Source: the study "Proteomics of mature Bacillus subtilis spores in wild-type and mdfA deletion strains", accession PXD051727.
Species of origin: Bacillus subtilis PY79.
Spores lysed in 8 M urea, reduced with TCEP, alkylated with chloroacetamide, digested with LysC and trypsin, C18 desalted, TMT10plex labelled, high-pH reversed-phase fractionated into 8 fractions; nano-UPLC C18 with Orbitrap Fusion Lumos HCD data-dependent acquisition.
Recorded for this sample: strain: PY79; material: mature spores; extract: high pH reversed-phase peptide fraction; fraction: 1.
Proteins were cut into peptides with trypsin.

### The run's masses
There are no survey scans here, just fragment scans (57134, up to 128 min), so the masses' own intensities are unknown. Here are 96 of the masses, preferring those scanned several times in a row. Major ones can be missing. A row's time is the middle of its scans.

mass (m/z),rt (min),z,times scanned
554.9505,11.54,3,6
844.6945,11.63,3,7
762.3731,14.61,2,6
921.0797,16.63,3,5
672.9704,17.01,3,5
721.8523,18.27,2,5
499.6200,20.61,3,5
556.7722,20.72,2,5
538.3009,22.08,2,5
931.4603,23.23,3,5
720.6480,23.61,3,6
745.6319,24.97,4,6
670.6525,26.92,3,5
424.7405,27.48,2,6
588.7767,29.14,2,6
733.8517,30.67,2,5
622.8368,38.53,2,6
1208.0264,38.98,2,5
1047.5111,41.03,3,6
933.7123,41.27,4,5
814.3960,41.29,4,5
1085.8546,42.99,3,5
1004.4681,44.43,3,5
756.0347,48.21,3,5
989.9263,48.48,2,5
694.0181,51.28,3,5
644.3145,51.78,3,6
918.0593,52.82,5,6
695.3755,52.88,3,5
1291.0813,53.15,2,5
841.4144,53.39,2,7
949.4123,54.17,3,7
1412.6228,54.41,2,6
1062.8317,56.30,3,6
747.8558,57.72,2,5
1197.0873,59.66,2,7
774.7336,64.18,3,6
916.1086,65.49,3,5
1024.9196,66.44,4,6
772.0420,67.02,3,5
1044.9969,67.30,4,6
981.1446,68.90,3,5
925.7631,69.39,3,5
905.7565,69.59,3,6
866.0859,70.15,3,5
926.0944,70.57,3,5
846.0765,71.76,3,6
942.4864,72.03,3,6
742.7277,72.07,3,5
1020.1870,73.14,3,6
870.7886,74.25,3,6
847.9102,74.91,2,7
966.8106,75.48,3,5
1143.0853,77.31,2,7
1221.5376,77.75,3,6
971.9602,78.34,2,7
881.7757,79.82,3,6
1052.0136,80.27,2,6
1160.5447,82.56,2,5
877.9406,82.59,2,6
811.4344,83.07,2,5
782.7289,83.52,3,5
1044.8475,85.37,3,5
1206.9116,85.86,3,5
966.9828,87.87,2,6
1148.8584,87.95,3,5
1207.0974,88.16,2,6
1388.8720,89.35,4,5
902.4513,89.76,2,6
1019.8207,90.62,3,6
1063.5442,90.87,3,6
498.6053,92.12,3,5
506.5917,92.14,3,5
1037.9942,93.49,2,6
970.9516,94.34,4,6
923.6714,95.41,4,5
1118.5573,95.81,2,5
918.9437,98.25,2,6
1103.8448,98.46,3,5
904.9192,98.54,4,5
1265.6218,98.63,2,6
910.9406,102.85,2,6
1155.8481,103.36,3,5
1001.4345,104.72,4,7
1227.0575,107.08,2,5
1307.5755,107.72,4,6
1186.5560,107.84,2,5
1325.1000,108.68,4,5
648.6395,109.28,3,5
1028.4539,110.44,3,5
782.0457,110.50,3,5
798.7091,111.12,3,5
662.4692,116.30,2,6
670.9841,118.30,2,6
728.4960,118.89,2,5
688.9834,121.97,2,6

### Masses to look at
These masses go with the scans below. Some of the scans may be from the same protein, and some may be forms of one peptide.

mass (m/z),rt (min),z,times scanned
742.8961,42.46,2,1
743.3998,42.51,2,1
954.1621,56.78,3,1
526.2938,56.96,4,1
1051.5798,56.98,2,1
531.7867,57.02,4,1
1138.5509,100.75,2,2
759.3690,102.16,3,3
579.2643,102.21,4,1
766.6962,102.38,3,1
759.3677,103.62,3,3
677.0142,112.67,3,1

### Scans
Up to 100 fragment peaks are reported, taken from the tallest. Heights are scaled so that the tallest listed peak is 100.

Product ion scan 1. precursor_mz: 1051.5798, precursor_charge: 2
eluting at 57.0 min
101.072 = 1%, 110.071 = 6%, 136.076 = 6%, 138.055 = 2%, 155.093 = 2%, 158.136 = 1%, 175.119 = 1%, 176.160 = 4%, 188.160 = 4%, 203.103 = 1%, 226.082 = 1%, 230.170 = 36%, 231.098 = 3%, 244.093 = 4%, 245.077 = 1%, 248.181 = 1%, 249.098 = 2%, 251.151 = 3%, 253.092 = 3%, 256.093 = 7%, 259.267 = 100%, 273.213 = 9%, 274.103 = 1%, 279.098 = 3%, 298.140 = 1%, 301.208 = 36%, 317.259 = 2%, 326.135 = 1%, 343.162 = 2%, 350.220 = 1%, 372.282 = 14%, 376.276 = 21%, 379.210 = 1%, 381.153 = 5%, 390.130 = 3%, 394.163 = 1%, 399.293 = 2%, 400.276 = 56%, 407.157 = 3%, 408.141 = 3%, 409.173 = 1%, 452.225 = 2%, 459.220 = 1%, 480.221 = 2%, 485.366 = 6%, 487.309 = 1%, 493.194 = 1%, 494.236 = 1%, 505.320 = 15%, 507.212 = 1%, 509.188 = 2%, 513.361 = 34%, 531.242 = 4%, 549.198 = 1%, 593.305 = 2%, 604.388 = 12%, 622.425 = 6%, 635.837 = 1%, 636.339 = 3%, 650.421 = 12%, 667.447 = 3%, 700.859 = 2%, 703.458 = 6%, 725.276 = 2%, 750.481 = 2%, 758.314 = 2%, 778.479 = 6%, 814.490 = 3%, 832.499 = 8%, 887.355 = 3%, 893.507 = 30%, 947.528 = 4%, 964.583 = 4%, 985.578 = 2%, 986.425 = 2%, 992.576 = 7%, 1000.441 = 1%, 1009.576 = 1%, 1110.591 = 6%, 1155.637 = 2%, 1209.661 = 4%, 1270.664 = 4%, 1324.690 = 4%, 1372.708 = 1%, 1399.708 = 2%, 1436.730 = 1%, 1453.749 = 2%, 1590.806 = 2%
Explained peaks:
* 376.276 = y1
* 505.320 = y2
* 604.388 = y3
* 703.458 = y4
* 832.499 = y5
* 947.528 = y6
* 1110.591 = y7
* 1209.661 = y8
* 1324.690 = y9
* 301.208 = b1
* 400.276 = b2
* 513.361 = b3
* 650.421 = b4
* 778.479 = b5
* 893.507 = b6
* 992.576 = b7
* 1155.637 = b8
* 1270.664 = b9
* 635.837 = b9^2+
* 1399.708 = b10
* 487.309 = y2-18
* 814.490 = y5-18
* 273.213 = a1
* 372.282 = a2
* 485.366 = a3
* 622.425 = a4
* 750.481 = a5
* 964.583 = a7
* 244.093 = int(QD)
* 245.077 = int(DE)
* 251.151 = int(IH)
* 279.098 = int(YD)
* 343.162 = int(QDV)
* 350.220 = int(VIH)
* 379.210 = int(IHQ)
* 381.153 = int(HQD)
* 390.130 = int(YDE-18)
* 408.141 = int(YDE)
* 480.221 = int(HQDV)
* 493.194 = int(DVYD)
* 494.236 = int(IHQD)
* 507.212 = int(VYDE)
* 101.072 = Q immonium
* 110.071 = H immonium
* 136.076 = Y immonium
* 230.170 = intact tag
Candidate: (tmt)-AVIHQDVYDEVVEK(tmt) (very high)
Source protein: 1-pyrroline-5-carboxylate dehydrogenase (rocA, P39634)

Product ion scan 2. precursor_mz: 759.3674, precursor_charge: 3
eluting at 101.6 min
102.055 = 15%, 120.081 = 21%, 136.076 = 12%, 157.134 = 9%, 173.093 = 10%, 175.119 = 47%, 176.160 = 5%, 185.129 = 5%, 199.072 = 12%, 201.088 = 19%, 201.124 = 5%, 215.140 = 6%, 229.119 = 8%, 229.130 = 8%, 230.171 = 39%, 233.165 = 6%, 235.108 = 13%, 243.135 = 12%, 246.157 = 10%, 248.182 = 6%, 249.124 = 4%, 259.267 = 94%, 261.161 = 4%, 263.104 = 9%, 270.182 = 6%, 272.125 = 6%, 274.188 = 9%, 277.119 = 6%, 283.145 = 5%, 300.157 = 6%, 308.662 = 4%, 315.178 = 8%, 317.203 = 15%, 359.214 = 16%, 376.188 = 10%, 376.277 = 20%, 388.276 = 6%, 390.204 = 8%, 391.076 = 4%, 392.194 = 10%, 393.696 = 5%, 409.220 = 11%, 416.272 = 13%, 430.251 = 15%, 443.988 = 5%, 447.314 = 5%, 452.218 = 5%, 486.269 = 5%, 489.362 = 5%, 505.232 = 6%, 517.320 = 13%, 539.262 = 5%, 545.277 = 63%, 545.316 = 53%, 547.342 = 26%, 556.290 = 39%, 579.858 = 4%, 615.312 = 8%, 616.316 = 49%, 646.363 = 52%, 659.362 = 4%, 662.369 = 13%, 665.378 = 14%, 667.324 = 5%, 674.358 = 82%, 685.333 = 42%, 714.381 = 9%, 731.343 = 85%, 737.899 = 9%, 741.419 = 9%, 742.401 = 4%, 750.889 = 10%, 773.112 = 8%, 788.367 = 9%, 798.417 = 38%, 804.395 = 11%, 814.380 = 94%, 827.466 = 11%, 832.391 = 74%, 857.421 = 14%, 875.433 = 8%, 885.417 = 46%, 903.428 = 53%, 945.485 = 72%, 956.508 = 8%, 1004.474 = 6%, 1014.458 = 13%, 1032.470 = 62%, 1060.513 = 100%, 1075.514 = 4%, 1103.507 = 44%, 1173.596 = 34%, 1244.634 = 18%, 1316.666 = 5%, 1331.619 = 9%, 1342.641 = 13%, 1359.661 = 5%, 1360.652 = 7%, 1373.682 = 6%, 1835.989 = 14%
Explained peaks:
* 175.119 = y1
* 246.157 = y2
* 409.220 = y3
* 556.290 = y4
* 685.333 = y5
* 798.417 = y6
* 945.485 = y7
* 1060.513 = y8
* 1173.596 = y9
* 1244.634 = y10
* 1373.682 = y11
* 359.214 = b1
* 430.251 = b2
* 545.277 = b3
* 616.316 = b4
* 731.343 = b5
* 832.391 = b6
* 903.428 = b7
* 1032.470 = b8
* 1103.507 = b9
* 1331.619 = b11
* 229.130 = y2-17
* 392.194 = y3-17
* 539.262 = y4-17
* 667.324 = y5-18
* 814.380 = b6-18
* 885.417 = b7-18
* 1014.458 = b8-18
* 804.395 = a6
* 875.433 = a7
* 1004.474 = a8
* 1075.514 = a9
* 157.134 = int(AI-28)
* 173.093 = int(TA)
* 185.129 = int(AI)
* 201.088 = int(AE)
* 201.124 = int(ID-28)
* 215.140 = int(LE-28)
* 229.119 = int(ID)
* 233.165 = int(FL-28)
* 235.108 = int(YA)
* 243.135 = int(LE)
* 249.124 = int(EF-28)
* 261.161 = int(FL)
* 263.104 = int(DF)
* 272.125 = int(AEA)
* 277.119 = int(EF)
* 300.157 = int(AID)
* 376.188 = int(IDF)
* 390.204 = int(FLE)
* 505.232 = int(DFLE)
* 102.055 = E immonium
* 120.081 = F immonium
* 136.076 = Y immonium
* 230.171 = intact tag
Candidate: (tmt)-EADADTAEAIDFLEFYAR (very high)
Source protein: 1-pyrroline-5-carboxylate dehydrogenase (rocA, P39634)

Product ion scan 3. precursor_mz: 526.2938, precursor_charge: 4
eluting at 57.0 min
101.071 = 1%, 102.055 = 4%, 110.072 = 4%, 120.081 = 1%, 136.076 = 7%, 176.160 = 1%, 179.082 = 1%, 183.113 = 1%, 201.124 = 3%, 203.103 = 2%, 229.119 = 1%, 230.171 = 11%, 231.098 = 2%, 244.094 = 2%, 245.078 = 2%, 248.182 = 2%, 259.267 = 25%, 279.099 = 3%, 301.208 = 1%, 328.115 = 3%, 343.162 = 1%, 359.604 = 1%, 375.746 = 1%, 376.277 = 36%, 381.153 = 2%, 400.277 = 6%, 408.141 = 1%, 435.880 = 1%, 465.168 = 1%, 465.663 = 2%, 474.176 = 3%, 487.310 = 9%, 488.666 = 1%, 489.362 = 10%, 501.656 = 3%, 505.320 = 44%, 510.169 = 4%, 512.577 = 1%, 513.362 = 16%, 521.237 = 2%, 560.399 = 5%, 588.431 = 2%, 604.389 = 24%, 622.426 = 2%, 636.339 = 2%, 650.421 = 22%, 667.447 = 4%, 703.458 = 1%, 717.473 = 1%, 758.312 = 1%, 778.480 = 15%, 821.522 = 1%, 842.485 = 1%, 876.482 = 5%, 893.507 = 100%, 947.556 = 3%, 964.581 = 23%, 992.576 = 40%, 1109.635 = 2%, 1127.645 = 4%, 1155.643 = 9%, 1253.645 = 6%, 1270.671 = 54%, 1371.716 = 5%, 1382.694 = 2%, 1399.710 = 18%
The same neutral mass as scan 1, in a different charge state and at about the same time. Shared peaks include that scan's b7, b8, b9, b10, y1, y2, y3 and y4.
Explained peaks:
* 376.277 = y1
* 505.320 = y2
* 604.389 = y3
* 703.458 = y4
* 301.208 = b1
* 400.277 = b2
* 513.362 = b3
* 650.421 = b4
* 778.480 = b5
* 893.507 = b6
* 992.576 = b7
* 1155.643 = b8
* 1270.671 = b9
* 1399.710 = b10
* 487.310 = y2-18
* 876.482 = b6-17
* 1253.645 = b9-17
* 1382.694 = b10-17
* 622.426 = a4
* 964.581 = a7
* 1127.645 = a8
* 1371.716 = a10
* 201.124 = int(EV-28)
* 229.119 = int(EV)
* 244.094 = int(QD)
* 245.078 = int(DE)
* 279.099 = int(YD)
* 343.162 = int(QDV)
* 381.153 = int(HQD)
* 408.141 = int(YDE)
* 101.071 = Q immonium
* 102.055 = E immonium
* 110.072 = H immonium
* 136.076 = Y immonium
* 230.171 = intact tag
Candidate: (tmt)-AVIHQDVYDEVVEK(tmt) (very high)
Source protein: 1-pyrroline-5-carboxylate dehydrogenase (rocA, P39634)

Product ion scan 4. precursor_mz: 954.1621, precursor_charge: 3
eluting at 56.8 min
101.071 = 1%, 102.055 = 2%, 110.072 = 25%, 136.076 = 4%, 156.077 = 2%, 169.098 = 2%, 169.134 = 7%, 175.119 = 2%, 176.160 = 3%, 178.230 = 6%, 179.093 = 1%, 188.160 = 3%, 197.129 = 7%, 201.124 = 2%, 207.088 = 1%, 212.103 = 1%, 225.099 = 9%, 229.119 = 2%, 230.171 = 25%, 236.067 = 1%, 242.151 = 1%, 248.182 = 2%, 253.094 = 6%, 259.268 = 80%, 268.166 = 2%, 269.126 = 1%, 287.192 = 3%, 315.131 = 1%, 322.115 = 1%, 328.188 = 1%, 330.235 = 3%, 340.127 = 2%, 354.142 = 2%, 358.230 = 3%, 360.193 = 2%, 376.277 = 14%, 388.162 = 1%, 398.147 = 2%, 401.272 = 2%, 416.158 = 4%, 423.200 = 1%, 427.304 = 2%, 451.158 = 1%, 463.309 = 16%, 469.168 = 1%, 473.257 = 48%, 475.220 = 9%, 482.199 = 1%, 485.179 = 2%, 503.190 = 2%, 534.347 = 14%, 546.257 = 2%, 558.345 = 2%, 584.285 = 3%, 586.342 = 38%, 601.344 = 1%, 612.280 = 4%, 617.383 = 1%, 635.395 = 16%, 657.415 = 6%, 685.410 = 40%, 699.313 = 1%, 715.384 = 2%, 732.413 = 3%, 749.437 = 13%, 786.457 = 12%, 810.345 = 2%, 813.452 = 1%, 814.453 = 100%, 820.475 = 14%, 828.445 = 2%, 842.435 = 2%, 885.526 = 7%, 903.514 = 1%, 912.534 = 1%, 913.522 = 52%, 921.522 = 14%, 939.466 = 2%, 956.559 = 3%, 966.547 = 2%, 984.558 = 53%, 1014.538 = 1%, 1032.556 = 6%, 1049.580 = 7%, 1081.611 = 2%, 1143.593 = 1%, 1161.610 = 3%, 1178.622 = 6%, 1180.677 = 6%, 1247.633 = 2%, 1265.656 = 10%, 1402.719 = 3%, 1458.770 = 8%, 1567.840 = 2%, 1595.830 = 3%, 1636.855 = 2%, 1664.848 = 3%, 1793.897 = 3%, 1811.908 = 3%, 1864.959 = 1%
Explained peaks:
* 376.277 = y1
* 463.309 = y2
* 534.347 = y3
* 635.395 = y4
* 749.437 = y5
* 820.475 = y6
* 921.522 = y7
* 1049.580 = y8
* 1178.622 = y9
* 1265.656 = y10
* 1402.719 = y11
* 287.192 = b1
* 358.230 = b2
* 473.257 = b3
* 586.342 = b4
* 685.410 = b5
* 814.453 = b6
* 913.522 = b7
* 984.558 = b8
* 1081.611 = b9
* 1180.677 = b10
* 1458.770 = b12
* 1595.830 = b13
* 1811.908 = b15
* 617.383 = y4-18
* 732.413 = y5-17
* 903.514 = y7-18
* 1032.556 = y8-17
* 966.547 = b8-18
* 1664.848 = b14-18
* 1793.897 = b15-18
* 330.235 = a2
* 558.345 = a4
* 657.415 = a5
* 786.457 = a6
* 885.526 = a7
* 956.559 = a8
* 1567.840 = a13
* 169.098 = int(AP)
* 169.134 = int(PV-28)
* 197.129 = int(PV)
* 201.124 = int(DL-28)
* 207.088 = int(HS-18)
* 225.099 = int(HS)
* 229.119 = int(DL)
* 253.094 = int(DH)
* 268.166 = int(VAP)
* 322.115 = int(DHS-18)
* 328.188 = int(DLV)
* 340.127 = int(DHS)
* 354.142 = int(HSE)
* 360.193 = int(PVY)
* 416.158 = int(YDH)
* 469.168 = int(DHSE)
* 475.220 = int(PVYD)
* 482.199 = int(HSEQ)
* 503.190 = int(YDHS)
* 612.280 = int(PVYDH)
* 699.313 = int(PVYDHS)
* 101.071 = Q immonium
* 102.055 = E immonium
* 110.072 = H immonium
* 136.076 = Y immonium
* 230.171 = intact tag
Candidate: (tmt)-GADLVEVAPVYDHSEQTANTASK(tmt) (very high)
Source protein: Agmatinase (speB, P70999)

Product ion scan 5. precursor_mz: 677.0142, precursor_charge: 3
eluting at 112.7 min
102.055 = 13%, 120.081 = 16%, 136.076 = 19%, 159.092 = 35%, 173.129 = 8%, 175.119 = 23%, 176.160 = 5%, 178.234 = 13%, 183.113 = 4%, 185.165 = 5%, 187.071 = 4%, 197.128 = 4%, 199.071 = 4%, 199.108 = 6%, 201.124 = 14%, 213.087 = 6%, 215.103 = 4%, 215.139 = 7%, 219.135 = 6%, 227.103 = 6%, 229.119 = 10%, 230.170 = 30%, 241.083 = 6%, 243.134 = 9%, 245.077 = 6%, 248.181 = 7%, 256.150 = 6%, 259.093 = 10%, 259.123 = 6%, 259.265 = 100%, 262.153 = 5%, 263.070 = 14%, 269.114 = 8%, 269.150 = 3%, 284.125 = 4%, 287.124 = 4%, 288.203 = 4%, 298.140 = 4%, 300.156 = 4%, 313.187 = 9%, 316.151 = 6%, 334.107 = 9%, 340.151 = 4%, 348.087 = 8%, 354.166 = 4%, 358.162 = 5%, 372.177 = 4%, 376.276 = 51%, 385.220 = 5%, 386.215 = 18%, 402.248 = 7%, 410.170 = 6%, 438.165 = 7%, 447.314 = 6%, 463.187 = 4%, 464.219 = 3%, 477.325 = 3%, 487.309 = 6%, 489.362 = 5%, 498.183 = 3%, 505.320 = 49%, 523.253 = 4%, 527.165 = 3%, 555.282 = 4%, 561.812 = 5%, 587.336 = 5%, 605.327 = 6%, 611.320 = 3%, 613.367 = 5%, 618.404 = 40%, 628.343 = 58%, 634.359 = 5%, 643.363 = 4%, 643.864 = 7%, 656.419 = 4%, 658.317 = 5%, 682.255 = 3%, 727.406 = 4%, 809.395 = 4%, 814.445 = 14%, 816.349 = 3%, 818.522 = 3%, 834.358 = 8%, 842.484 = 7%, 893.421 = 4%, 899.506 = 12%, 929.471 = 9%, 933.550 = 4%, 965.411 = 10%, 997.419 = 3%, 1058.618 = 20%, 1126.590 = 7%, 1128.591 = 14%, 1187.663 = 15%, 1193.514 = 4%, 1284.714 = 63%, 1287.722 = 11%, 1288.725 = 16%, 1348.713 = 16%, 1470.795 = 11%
Explained peaks:
* 376.276 = y1
* 505.320 = y2
* 618.404 = y3
* 818.522 = y5
* 933.550 = y6
* 201.124 = b2
* 316.151 = b3
* 463.187 = b4
* 834.358 = b7
* 997.419 = b8
* 487.309 = y2-18
* 183.113 = b2-18
* 298.140 = b3-18
* 816.349 = b7-18
* 1193.514 = b10-18
* 173.129 = a2
* 354.166 = int(IEE-18)
* 372.177 = int(IEE)
* 102.055 = E immonium
* 136.076 = Y immonium
* 230.170 = intact tag
Candidate: SLDM(ox)IEEYVDSILEK(tmt) (very high)
Source protein: Agmatinase (speB, P70999)

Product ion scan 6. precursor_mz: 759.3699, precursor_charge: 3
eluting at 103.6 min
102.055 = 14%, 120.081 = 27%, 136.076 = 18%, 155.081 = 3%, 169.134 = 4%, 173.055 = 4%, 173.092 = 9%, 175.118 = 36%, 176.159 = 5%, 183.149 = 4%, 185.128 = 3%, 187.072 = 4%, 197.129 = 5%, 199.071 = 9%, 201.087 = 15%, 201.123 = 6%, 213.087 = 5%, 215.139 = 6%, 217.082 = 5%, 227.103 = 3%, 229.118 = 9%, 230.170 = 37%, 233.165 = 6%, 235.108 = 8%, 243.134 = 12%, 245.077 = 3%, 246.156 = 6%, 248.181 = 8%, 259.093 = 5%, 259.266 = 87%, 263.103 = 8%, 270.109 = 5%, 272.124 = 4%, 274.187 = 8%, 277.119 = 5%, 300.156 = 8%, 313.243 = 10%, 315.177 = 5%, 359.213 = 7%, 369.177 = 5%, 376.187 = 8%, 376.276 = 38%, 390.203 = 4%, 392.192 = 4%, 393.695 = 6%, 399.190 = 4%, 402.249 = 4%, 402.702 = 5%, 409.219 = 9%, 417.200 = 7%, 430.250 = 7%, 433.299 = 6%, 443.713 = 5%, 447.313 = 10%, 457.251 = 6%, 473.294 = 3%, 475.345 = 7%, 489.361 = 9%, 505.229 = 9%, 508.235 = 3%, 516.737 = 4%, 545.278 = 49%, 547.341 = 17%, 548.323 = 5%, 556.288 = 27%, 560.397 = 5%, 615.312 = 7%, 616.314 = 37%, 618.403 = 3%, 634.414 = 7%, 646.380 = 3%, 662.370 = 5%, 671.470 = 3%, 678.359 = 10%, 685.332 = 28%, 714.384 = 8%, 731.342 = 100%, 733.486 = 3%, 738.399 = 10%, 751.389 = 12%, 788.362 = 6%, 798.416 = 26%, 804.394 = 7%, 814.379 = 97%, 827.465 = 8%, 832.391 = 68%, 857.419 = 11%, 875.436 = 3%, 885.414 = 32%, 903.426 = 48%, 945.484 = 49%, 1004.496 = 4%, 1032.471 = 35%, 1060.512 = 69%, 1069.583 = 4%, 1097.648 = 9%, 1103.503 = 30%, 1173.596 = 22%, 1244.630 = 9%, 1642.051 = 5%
Same precursor as scan 2, but 2 min later. The peaks in common include scan 2's y3, y4, y5, y6, y7, y8, y9 and y10.
Explained peaks:
* 175.118 = y1
* 246.156 = y2
* 409.219 = y3
* 556.288 = y4
* 685.332 = y5
* 798.416 = y6
* 945.484 = y7
* 1060.512 = y8
* 1173.596 = y9
* 1244.630 = y10
* 359.213 = b1
* 430.250 = b2
* 545.278 = b3
* 616.314 = b4
* 731.342 = b5
* 832.391 = b6
* 903.426 = b7
* 1032.471 = b8
* 1103.503 = b9
* 392.192 = y3-17
* 857.419 = y15-18^2+
* 814.379 = b6-18
* 885.414 = b7-18
* 804.394 = a6
* 875.436 = a7
* 155.081 = int(TA-18)
* 173.092 = int(TA)
* 185.128 = int(AI)
* 187.072 = int(AD)
* 199.071 = int(DT-18)
* 201.087 = int(AE)
* 201.123 = int(ID-28)
* 215.139 = int(LE-28)
* 217.082 = int(DT)
* 229.118 = int(ID)
* 235.108 = int(YA)
* 243.134 = int(LE)
* 263.103 = int(DF)
* 272.124 = int(AEA)
* 277.119 = int(EF)
* 300.156 = int(AID)
* 376.187 = int(IDF)
* 390.203 = int(FLE)
* 505.229 = int(DFLE)
* 102.055 = E immonium
* 120.081 = F immonium
* 136.076 = Y immonium
* 230.170 = intact tag
Candidate: (tmt)-EADADTAEAIDFLEFYAR (very high)
Source protein: 1-pyrroline-5-carboxylate dehydrogenase (rocA, P39634)

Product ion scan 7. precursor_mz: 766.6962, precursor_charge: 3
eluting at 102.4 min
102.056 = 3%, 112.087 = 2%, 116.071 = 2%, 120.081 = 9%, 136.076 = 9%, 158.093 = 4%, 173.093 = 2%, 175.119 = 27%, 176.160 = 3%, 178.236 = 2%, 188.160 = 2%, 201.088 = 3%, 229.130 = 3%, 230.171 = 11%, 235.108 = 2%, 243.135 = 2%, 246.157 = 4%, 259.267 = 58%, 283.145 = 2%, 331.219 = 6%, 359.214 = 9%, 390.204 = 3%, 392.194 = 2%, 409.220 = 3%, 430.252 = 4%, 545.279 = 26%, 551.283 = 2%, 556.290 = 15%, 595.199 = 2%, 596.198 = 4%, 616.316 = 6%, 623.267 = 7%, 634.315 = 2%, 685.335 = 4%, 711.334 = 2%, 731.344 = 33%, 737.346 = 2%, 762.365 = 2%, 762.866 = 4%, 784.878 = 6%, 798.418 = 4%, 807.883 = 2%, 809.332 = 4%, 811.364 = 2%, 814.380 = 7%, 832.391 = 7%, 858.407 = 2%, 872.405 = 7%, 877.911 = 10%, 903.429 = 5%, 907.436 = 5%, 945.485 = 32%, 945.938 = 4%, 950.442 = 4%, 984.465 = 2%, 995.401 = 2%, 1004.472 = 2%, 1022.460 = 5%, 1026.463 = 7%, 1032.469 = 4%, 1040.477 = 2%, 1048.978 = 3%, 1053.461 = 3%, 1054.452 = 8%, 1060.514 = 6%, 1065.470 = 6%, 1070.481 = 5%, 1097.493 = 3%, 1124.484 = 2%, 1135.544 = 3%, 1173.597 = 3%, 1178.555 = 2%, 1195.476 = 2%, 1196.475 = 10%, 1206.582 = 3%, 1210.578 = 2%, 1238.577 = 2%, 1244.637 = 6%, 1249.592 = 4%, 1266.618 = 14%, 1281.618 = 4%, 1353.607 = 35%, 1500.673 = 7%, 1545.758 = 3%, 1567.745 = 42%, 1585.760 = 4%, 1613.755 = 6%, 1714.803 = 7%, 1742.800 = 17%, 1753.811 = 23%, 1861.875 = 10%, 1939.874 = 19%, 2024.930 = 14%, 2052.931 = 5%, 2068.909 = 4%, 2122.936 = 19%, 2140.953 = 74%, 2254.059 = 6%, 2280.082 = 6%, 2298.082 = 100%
Relative to scan 6, this peptide measures about 21.98 Da heavier. The peaks in common include that scan's y3, y4, y5, y6, y7, y8, y9 and y10. Moved by the same mass: that scan's b8 to 1054.452.
Explained peaks:
* 175.119 = y1
* 246.157 = y2
* 409.220 = y3
* 556.290 = y4
* 685.335 = y5
* 798.418 = y6
* 945.485 = y7
* 1060.514 = y8
* 1173.597 = y9
* 1244.637 = y10
* 1567.745 = y13
* 1753.811 = y15
* 1939.874 = y17
* 359.214 = b1
* 430.252 = b2
* 545.279 = b3
* 616.316 = b4
* 731.344 = b5
* 832.391 = b6
* 903.429 = b7
* 1054.452 = b8
* 1238.577 = b10
* 1353.607 = b11
* 1500.673 = b12
* 1613.755 = b13
* 1742.800 = b14
* 2052.931 = b16
* 158.093 = y1-17
* 229.130 = y2-17
* 392.194 = y3-17
* 814.380 = b6-18
* 331.219 = a1
* 1026.463 = a8
* 1210.578 = a10
* 1585.760 = a13
* 1714.803 = a14
* 2024.930 = a16
* 2298.082 = parent
* 173.093 = int(TA)
* 235.108 = int(YA)
* 243.135 = int(LE)
* 390.204 = int(FLE)
* 102.056 = E immonium
* 112.087 = R-17 immonium
* 120.081 = F immonium
* 136.076 = Y immonium
* 230.171 = intact tag
Candidate: (tmt)-EADADTAEAIDFLEFYAR, carrying a sodium ion in place of a proton (+21.982 Da) at an undetermined site (high)
Source protein: 1-pyrroline-5-carboxylate dehydrogenase (rocA, P39634)

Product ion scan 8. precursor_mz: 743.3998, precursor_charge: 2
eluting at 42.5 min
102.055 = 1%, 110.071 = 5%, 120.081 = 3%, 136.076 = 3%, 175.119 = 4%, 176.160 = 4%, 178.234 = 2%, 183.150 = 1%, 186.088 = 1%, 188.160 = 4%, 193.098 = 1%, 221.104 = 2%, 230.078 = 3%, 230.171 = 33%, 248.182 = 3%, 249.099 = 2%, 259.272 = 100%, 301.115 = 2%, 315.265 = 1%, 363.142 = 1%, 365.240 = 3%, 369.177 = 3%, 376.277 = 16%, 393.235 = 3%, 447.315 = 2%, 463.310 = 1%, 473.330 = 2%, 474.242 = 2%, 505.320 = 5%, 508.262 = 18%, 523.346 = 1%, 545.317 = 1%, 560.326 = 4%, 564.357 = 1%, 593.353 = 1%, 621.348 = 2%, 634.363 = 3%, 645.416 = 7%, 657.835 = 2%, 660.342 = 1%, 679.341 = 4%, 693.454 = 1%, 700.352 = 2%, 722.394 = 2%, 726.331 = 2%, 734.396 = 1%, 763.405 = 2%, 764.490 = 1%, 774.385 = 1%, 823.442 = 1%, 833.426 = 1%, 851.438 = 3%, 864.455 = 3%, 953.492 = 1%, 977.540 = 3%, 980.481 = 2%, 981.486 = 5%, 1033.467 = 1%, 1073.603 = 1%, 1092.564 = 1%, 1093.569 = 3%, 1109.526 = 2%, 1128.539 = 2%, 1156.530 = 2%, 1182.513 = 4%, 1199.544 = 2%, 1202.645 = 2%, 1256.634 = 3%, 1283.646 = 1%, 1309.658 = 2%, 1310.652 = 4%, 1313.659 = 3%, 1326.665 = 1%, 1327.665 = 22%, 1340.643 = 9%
Explained peaks:
* 376.277 = y1
* 505.320 = y2
* 634.363 = y3
* 763.405 = y4
* 864.455 = y5
* 977.540 = y6
* 1092.564 = y7
* 393.235 = b1
* 508.262 = b2
* 621.348 = b3
* 722.394 = b4
* 851.438 = b5
* 980.481 = b6
* 1109.526 = b7
* 833.426 = b5-18
* 365.240 = a1
* 593.353 = a3
* 823.442 = a5
* 102.055 = E immonium
* 136.076 = Y immonium
* 230.171 = intact tag
* 981.486 = b6 isotope
* 1093.569 = y7 isotope
Candidate: (tmt)-YDLTEEEK(tmt) via the M+1 peak (very high)
Source protein: Acireductone dioxygenase (mtnD, O31669)

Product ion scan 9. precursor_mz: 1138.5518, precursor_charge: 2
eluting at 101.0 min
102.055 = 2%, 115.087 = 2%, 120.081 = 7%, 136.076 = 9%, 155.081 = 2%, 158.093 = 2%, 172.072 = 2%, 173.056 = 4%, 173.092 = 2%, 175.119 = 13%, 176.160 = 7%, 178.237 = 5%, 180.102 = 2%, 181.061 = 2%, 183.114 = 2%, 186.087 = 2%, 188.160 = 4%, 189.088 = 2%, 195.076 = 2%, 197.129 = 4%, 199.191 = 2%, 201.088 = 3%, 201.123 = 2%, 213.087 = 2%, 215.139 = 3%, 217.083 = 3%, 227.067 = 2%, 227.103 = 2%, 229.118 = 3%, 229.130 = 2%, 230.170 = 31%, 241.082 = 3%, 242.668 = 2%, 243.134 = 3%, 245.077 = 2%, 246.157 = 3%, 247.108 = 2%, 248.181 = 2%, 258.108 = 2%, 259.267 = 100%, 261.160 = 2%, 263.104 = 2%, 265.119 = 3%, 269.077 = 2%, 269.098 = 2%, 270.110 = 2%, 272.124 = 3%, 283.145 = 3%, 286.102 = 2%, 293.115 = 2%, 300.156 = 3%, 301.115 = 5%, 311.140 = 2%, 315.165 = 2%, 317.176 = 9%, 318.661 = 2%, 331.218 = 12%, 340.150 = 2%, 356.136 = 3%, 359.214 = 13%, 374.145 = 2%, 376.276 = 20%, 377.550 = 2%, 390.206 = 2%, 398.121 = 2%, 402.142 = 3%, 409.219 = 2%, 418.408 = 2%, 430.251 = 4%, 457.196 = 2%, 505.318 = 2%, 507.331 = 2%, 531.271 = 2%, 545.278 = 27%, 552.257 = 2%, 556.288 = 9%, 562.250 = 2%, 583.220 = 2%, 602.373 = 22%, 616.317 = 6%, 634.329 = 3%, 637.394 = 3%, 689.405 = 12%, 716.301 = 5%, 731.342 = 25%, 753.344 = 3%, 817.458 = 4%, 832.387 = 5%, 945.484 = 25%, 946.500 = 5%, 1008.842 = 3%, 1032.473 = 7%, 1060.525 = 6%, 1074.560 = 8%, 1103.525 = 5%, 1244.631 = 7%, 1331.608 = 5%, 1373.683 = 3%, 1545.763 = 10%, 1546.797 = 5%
Same neutral mass as scan 6, in a different charge state, but 3 min earlier. Recurring here: scan 6's b6, b8, y1, y2, y3, y4, y7 and y10.
Explained peaks:
* 175.119 = y1
* 246.157 = y2
* 409.219 = y3
* 556.288 = y4
* 945.484 = y7
* 1244.631 = y10
* 1373.683 = y11
* 1545.763 = y13
* 359.214 = b1
* 430.251 = b2
* 545.278 = b3
* 616.317 = b4
* 731.342 = b5
* 832.387 = b6
* 1032.473 = b8
* 1331.608 = b11
* 158.093 = y1-17
* 229.130 = y2-17
* 331.218 = a1
* 258.108 = int(ADA)
* 272.124 = int(AEA)
* 300.156 = int(AID)
* 390.206 = int(FLE)
* 102.055 = E immonium
* 120.081 = F immonium
* 136.076 = Y immonium
* 230.170 = intact tag
Candidate: (tmt)-EADADTAEAIDFLEFYAR (very high)
Source protein: 1-pyrroline-5-carboxylate dehydrogenase (rocA, P39634)

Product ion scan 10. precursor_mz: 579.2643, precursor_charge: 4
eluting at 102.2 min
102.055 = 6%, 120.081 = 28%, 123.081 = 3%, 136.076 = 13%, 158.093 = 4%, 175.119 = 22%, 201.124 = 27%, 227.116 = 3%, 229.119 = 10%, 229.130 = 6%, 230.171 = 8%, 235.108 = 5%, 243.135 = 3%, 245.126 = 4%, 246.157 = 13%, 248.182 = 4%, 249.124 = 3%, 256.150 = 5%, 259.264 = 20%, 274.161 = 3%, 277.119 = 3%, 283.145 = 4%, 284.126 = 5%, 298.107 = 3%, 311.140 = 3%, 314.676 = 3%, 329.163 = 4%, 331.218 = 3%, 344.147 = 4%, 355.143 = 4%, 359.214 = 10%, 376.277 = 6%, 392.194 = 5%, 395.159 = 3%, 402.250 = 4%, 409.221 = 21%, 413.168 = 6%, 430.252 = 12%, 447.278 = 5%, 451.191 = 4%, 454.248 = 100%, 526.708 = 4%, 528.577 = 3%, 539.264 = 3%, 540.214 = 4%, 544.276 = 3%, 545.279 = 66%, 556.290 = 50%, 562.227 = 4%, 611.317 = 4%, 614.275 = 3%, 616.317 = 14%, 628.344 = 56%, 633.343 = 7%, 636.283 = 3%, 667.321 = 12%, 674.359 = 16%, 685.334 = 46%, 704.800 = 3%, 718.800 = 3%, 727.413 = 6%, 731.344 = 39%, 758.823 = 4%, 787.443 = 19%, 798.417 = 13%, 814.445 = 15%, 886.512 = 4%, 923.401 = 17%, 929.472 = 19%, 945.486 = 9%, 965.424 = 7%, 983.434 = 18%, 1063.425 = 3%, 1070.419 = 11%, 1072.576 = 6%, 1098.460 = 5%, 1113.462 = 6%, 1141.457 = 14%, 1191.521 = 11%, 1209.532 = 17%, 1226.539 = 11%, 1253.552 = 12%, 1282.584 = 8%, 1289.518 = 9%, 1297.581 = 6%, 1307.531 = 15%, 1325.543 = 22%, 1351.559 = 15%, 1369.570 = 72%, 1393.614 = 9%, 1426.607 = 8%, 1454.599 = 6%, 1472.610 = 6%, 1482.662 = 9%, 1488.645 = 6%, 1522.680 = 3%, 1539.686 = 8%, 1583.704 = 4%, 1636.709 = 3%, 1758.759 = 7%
Against scan 9, this peptide measures about 37.94 Da heavier. Recurring here: that scan's b3, b4, b5, y1, y2, y3, y4 and y7. Moved by the same mass: that scan's b11 to 1369.570, y10 to 1282.584, y13 to 1583.704.
Explained peaks:
* 175.119 = y1
* 246.157 = y2
* 409.221 = y3
* 556.290 = y4
* 685.334 = y5
* 798.417 = y6
* 945.486 = y7
* 1098.460 = y8
* 1282.584 = y10
* 1482.662 = y12
* 1583.704 = y13
* 359.214 = b1
* 430.252 = b2
* 545.279 = b3
* 616.317 = b4
* 731.344 = b5
* 1369.570 = b11
* 1758.759 = b14
* 158.093 = y1-17
* 229.130 = y2-17
* 392.194 = y3-17
* 539.264 = y4-17
* 667.321 = y5-18
* 1393.614 = y11-18
* 1351.559 = b11-18
* 331.218 = a1
* 235.108 = int(YA)
* 243.135 = int(LE)
* 249.124 = int(EF-28)
* 277.119 = int(EF)
* 283.145 = int(FY-28)
* 311.140 = int(FY)
* 102.055 = E immonium
* 120.081 = F immonium
* 136.076 = Y immonium
* 230.171 = intact tag
Candidate: (tmt)-EADADTAEAIDFLEFYAR, carrying a calcium ion in place of two protons (+37.947 Da) at an undetermined site (high)
Source protein: 1-pyrroline-5-carboxylate dehydrogenase (rocA, P39634)

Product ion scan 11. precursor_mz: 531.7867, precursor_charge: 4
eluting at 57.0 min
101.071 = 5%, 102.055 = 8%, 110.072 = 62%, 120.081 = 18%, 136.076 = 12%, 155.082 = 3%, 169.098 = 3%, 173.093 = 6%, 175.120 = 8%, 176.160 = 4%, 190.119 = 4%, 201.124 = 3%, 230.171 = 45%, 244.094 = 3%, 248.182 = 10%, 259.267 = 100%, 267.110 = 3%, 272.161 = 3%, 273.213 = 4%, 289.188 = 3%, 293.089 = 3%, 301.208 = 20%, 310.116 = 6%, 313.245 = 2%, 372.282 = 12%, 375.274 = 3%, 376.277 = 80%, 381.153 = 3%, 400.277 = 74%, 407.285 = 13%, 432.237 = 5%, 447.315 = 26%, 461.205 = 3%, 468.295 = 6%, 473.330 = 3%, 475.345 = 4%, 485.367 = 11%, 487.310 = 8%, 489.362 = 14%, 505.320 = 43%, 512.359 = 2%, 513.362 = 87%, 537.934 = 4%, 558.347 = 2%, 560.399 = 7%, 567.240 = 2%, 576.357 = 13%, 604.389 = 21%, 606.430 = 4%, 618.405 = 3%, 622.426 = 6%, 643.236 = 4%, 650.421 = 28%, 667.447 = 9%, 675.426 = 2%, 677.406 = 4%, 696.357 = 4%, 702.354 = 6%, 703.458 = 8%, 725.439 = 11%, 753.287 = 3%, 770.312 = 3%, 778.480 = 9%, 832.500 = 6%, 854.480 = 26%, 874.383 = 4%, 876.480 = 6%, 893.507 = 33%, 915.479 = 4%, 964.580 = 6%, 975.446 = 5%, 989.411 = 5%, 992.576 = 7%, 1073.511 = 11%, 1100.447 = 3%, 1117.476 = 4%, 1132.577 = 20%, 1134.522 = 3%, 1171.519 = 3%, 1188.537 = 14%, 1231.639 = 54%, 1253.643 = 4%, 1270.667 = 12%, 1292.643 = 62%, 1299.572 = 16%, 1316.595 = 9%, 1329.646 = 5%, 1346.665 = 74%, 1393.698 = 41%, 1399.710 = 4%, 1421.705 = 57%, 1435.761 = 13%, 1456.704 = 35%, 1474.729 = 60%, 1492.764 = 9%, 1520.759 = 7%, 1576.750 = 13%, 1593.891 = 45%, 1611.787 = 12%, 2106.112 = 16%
Compared with scan 3, this peptide measures about 21.97 Da heavier. Shared peaks include that scan's b4, b5, b6, b7, y1, y2, y3 and y4. Moved by the same mass: scan 3's b9 to 1292.643, b10 to 1421.705.
Explained peaks:
* 376.277 = y1
* 505.320 = y2
* 604.389 = y3
* 703.458 = y4
* 832.500 = y5
* 1132.577 = y7
* 1231.639 = y8
* 1346.665 = y9
* 1474.729 = y10
* 1611.787 = y11
* 537.934 = y11^3+
* 301.208 = b1
* 400.277 = b2
* 513.362 = b3
* 650.421 = b4
* 778.480 = b5
* 893.507 = b6
* 992.576 = b7
* 1292.643 = b9
* 1421.705 = b10
* 1520.759 = b11
* 487.310 = y2-18
* 1329.646 = y9-17
* 876.480 = b6-17
* 273.213 = a1
* 372.282 = a2
* 485.367 = a3
* 622.426 = a4
* 964.580 = a7
* 1393.698 = a10
* 1492.764 = a11
* 244.094 = int(QD)
* 381.153 = int(HQD)
* 101.071 = Q immonium
* 102.055 = E immonium
* 110.072 = H immonium
* 136.076 = Y immonium
* 230.171 = intact tag
Candidate: (tmt)-AVIHQDVYDEVVEK(tmt) with a sodium ion in place of a proton (+21.982 Da); the site is not settled (high)
Source protein: 1-pyrroline-5-carboxylate dehydrogenase (rocA, P39634)

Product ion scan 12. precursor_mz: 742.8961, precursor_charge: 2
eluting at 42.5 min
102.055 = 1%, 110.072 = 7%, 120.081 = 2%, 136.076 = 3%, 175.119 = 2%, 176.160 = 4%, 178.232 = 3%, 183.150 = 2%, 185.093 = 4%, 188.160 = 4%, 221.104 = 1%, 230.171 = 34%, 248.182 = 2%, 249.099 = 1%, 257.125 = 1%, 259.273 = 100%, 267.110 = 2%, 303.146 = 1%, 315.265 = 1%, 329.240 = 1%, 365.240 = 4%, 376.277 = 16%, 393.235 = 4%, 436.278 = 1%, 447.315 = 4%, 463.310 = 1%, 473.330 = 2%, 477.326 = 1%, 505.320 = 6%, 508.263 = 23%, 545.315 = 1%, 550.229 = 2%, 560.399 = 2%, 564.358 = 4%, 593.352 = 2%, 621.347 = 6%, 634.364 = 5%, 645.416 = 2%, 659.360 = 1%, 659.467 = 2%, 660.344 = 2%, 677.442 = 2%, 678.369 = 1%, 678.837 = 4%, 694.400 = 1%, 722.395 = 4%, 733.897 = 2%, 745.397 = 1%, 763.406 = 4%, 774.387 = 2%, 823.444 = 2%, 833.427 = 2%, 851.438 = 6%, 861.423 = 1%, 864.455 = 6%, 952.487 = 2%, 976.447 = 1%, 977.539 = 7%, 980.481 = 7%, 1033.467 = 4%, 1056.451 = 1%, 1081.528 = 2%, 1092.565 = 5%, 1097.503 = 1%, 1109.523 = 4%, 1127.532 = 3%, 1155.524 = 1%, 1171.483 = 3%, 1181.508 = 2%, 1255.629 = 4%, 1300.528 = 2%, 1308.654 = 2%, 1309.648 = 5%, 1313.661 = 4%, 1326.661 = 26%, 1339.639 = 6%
Explained peaks:
* 376.277 = y1
* 505.320 = y2
* 634.364 = y3
* 763.406 = y4
* 864.455 = y5
* 977.539 = y6
* 1092.565 = y7
* 393.235 = b1
* 508.263 = b2
* 621.347 = b3
* 722.395 = b4
* 851.438 = b5
* 980.481 = b6
* 1109.523 = b7
* 745.397 = y4-18
* 833.427 = b5-18
* 365.240 = a1
* 593.352 = a3
* 694.400 = a4
* 823.444 = a5
* 952.487 = a6
* 1081.528 = a7
* 733.897 = parent-18^2+
* 102.055 = E immonium
* 136.076 = Y immonium
* 230.171 = intact tag
Candidate: (tmt)-YDLTEEEK(tmt) (very high)
Source protein: Acireductone dioxygenase (mtnD, O31669)

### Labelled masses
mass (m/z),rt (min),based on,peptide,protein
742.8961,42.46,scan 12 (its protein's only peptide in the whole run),(tmt)-YDLTEEEK(tmt),mtnD (rests on one peptide)
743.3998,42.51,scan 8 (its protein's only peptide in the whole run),(tmt)-YDLTEEEK(tmt) via the M+1 peak,mtnD (rests on one peptide)
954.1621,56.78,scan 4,(tmt)-GADLVEVAPVYDHSEQTANTASK(tmt),speB
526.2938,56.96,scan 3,(tmt)-AVIHQDVYDEVVEK(tmt),rocA
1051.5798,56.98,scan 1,(tmt)-AVIHQDVYDEVVEK(tmt),rocA
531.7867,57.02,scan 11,(tmt)-AVIHQDVYDEVVEK(tmt) with a sodium ion in place of a proton (+21.982 Da) (unlocalised),rocA
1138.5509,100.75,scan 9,(tmt)-EADADTAEAIDFLEFYAR,rocA
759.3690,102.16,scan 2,(tmt)-EADADTAEAIDFLEFYAR,rocA
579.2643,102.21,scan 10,"(tmt)-EADADTAEAIDFLEFYAR, carrying a calcium ion in place of two protons (+37.947 Da) at an undetermined site",rocA
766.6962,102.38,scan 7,"(tmt)-EADADTAEAIDFLEFYAR plus a sodium ion in place of a proton (+21.982 Da), site not determined",rocA
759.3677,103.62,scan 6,(tmt)-EADADTAEAIDFLEFYAR,rocA
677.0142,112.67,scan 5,SLDM(ox)IEEYVDSILEK(tmt),speB

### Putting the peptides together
- Scans 1, 2, 3, 6, 7, 9, 10 and 11: 2 peptides of 1-pyrroline-5-carboxylate dehydrogenase (rocA, P39634). These scans cover residues 129-146 and 326-339 of its 515 residues.
- Scans 4 and 5: 2 peptides of Agmatinase (speB, P70999). These scans cover residues 87-101 and 257-279 of its 290 residues.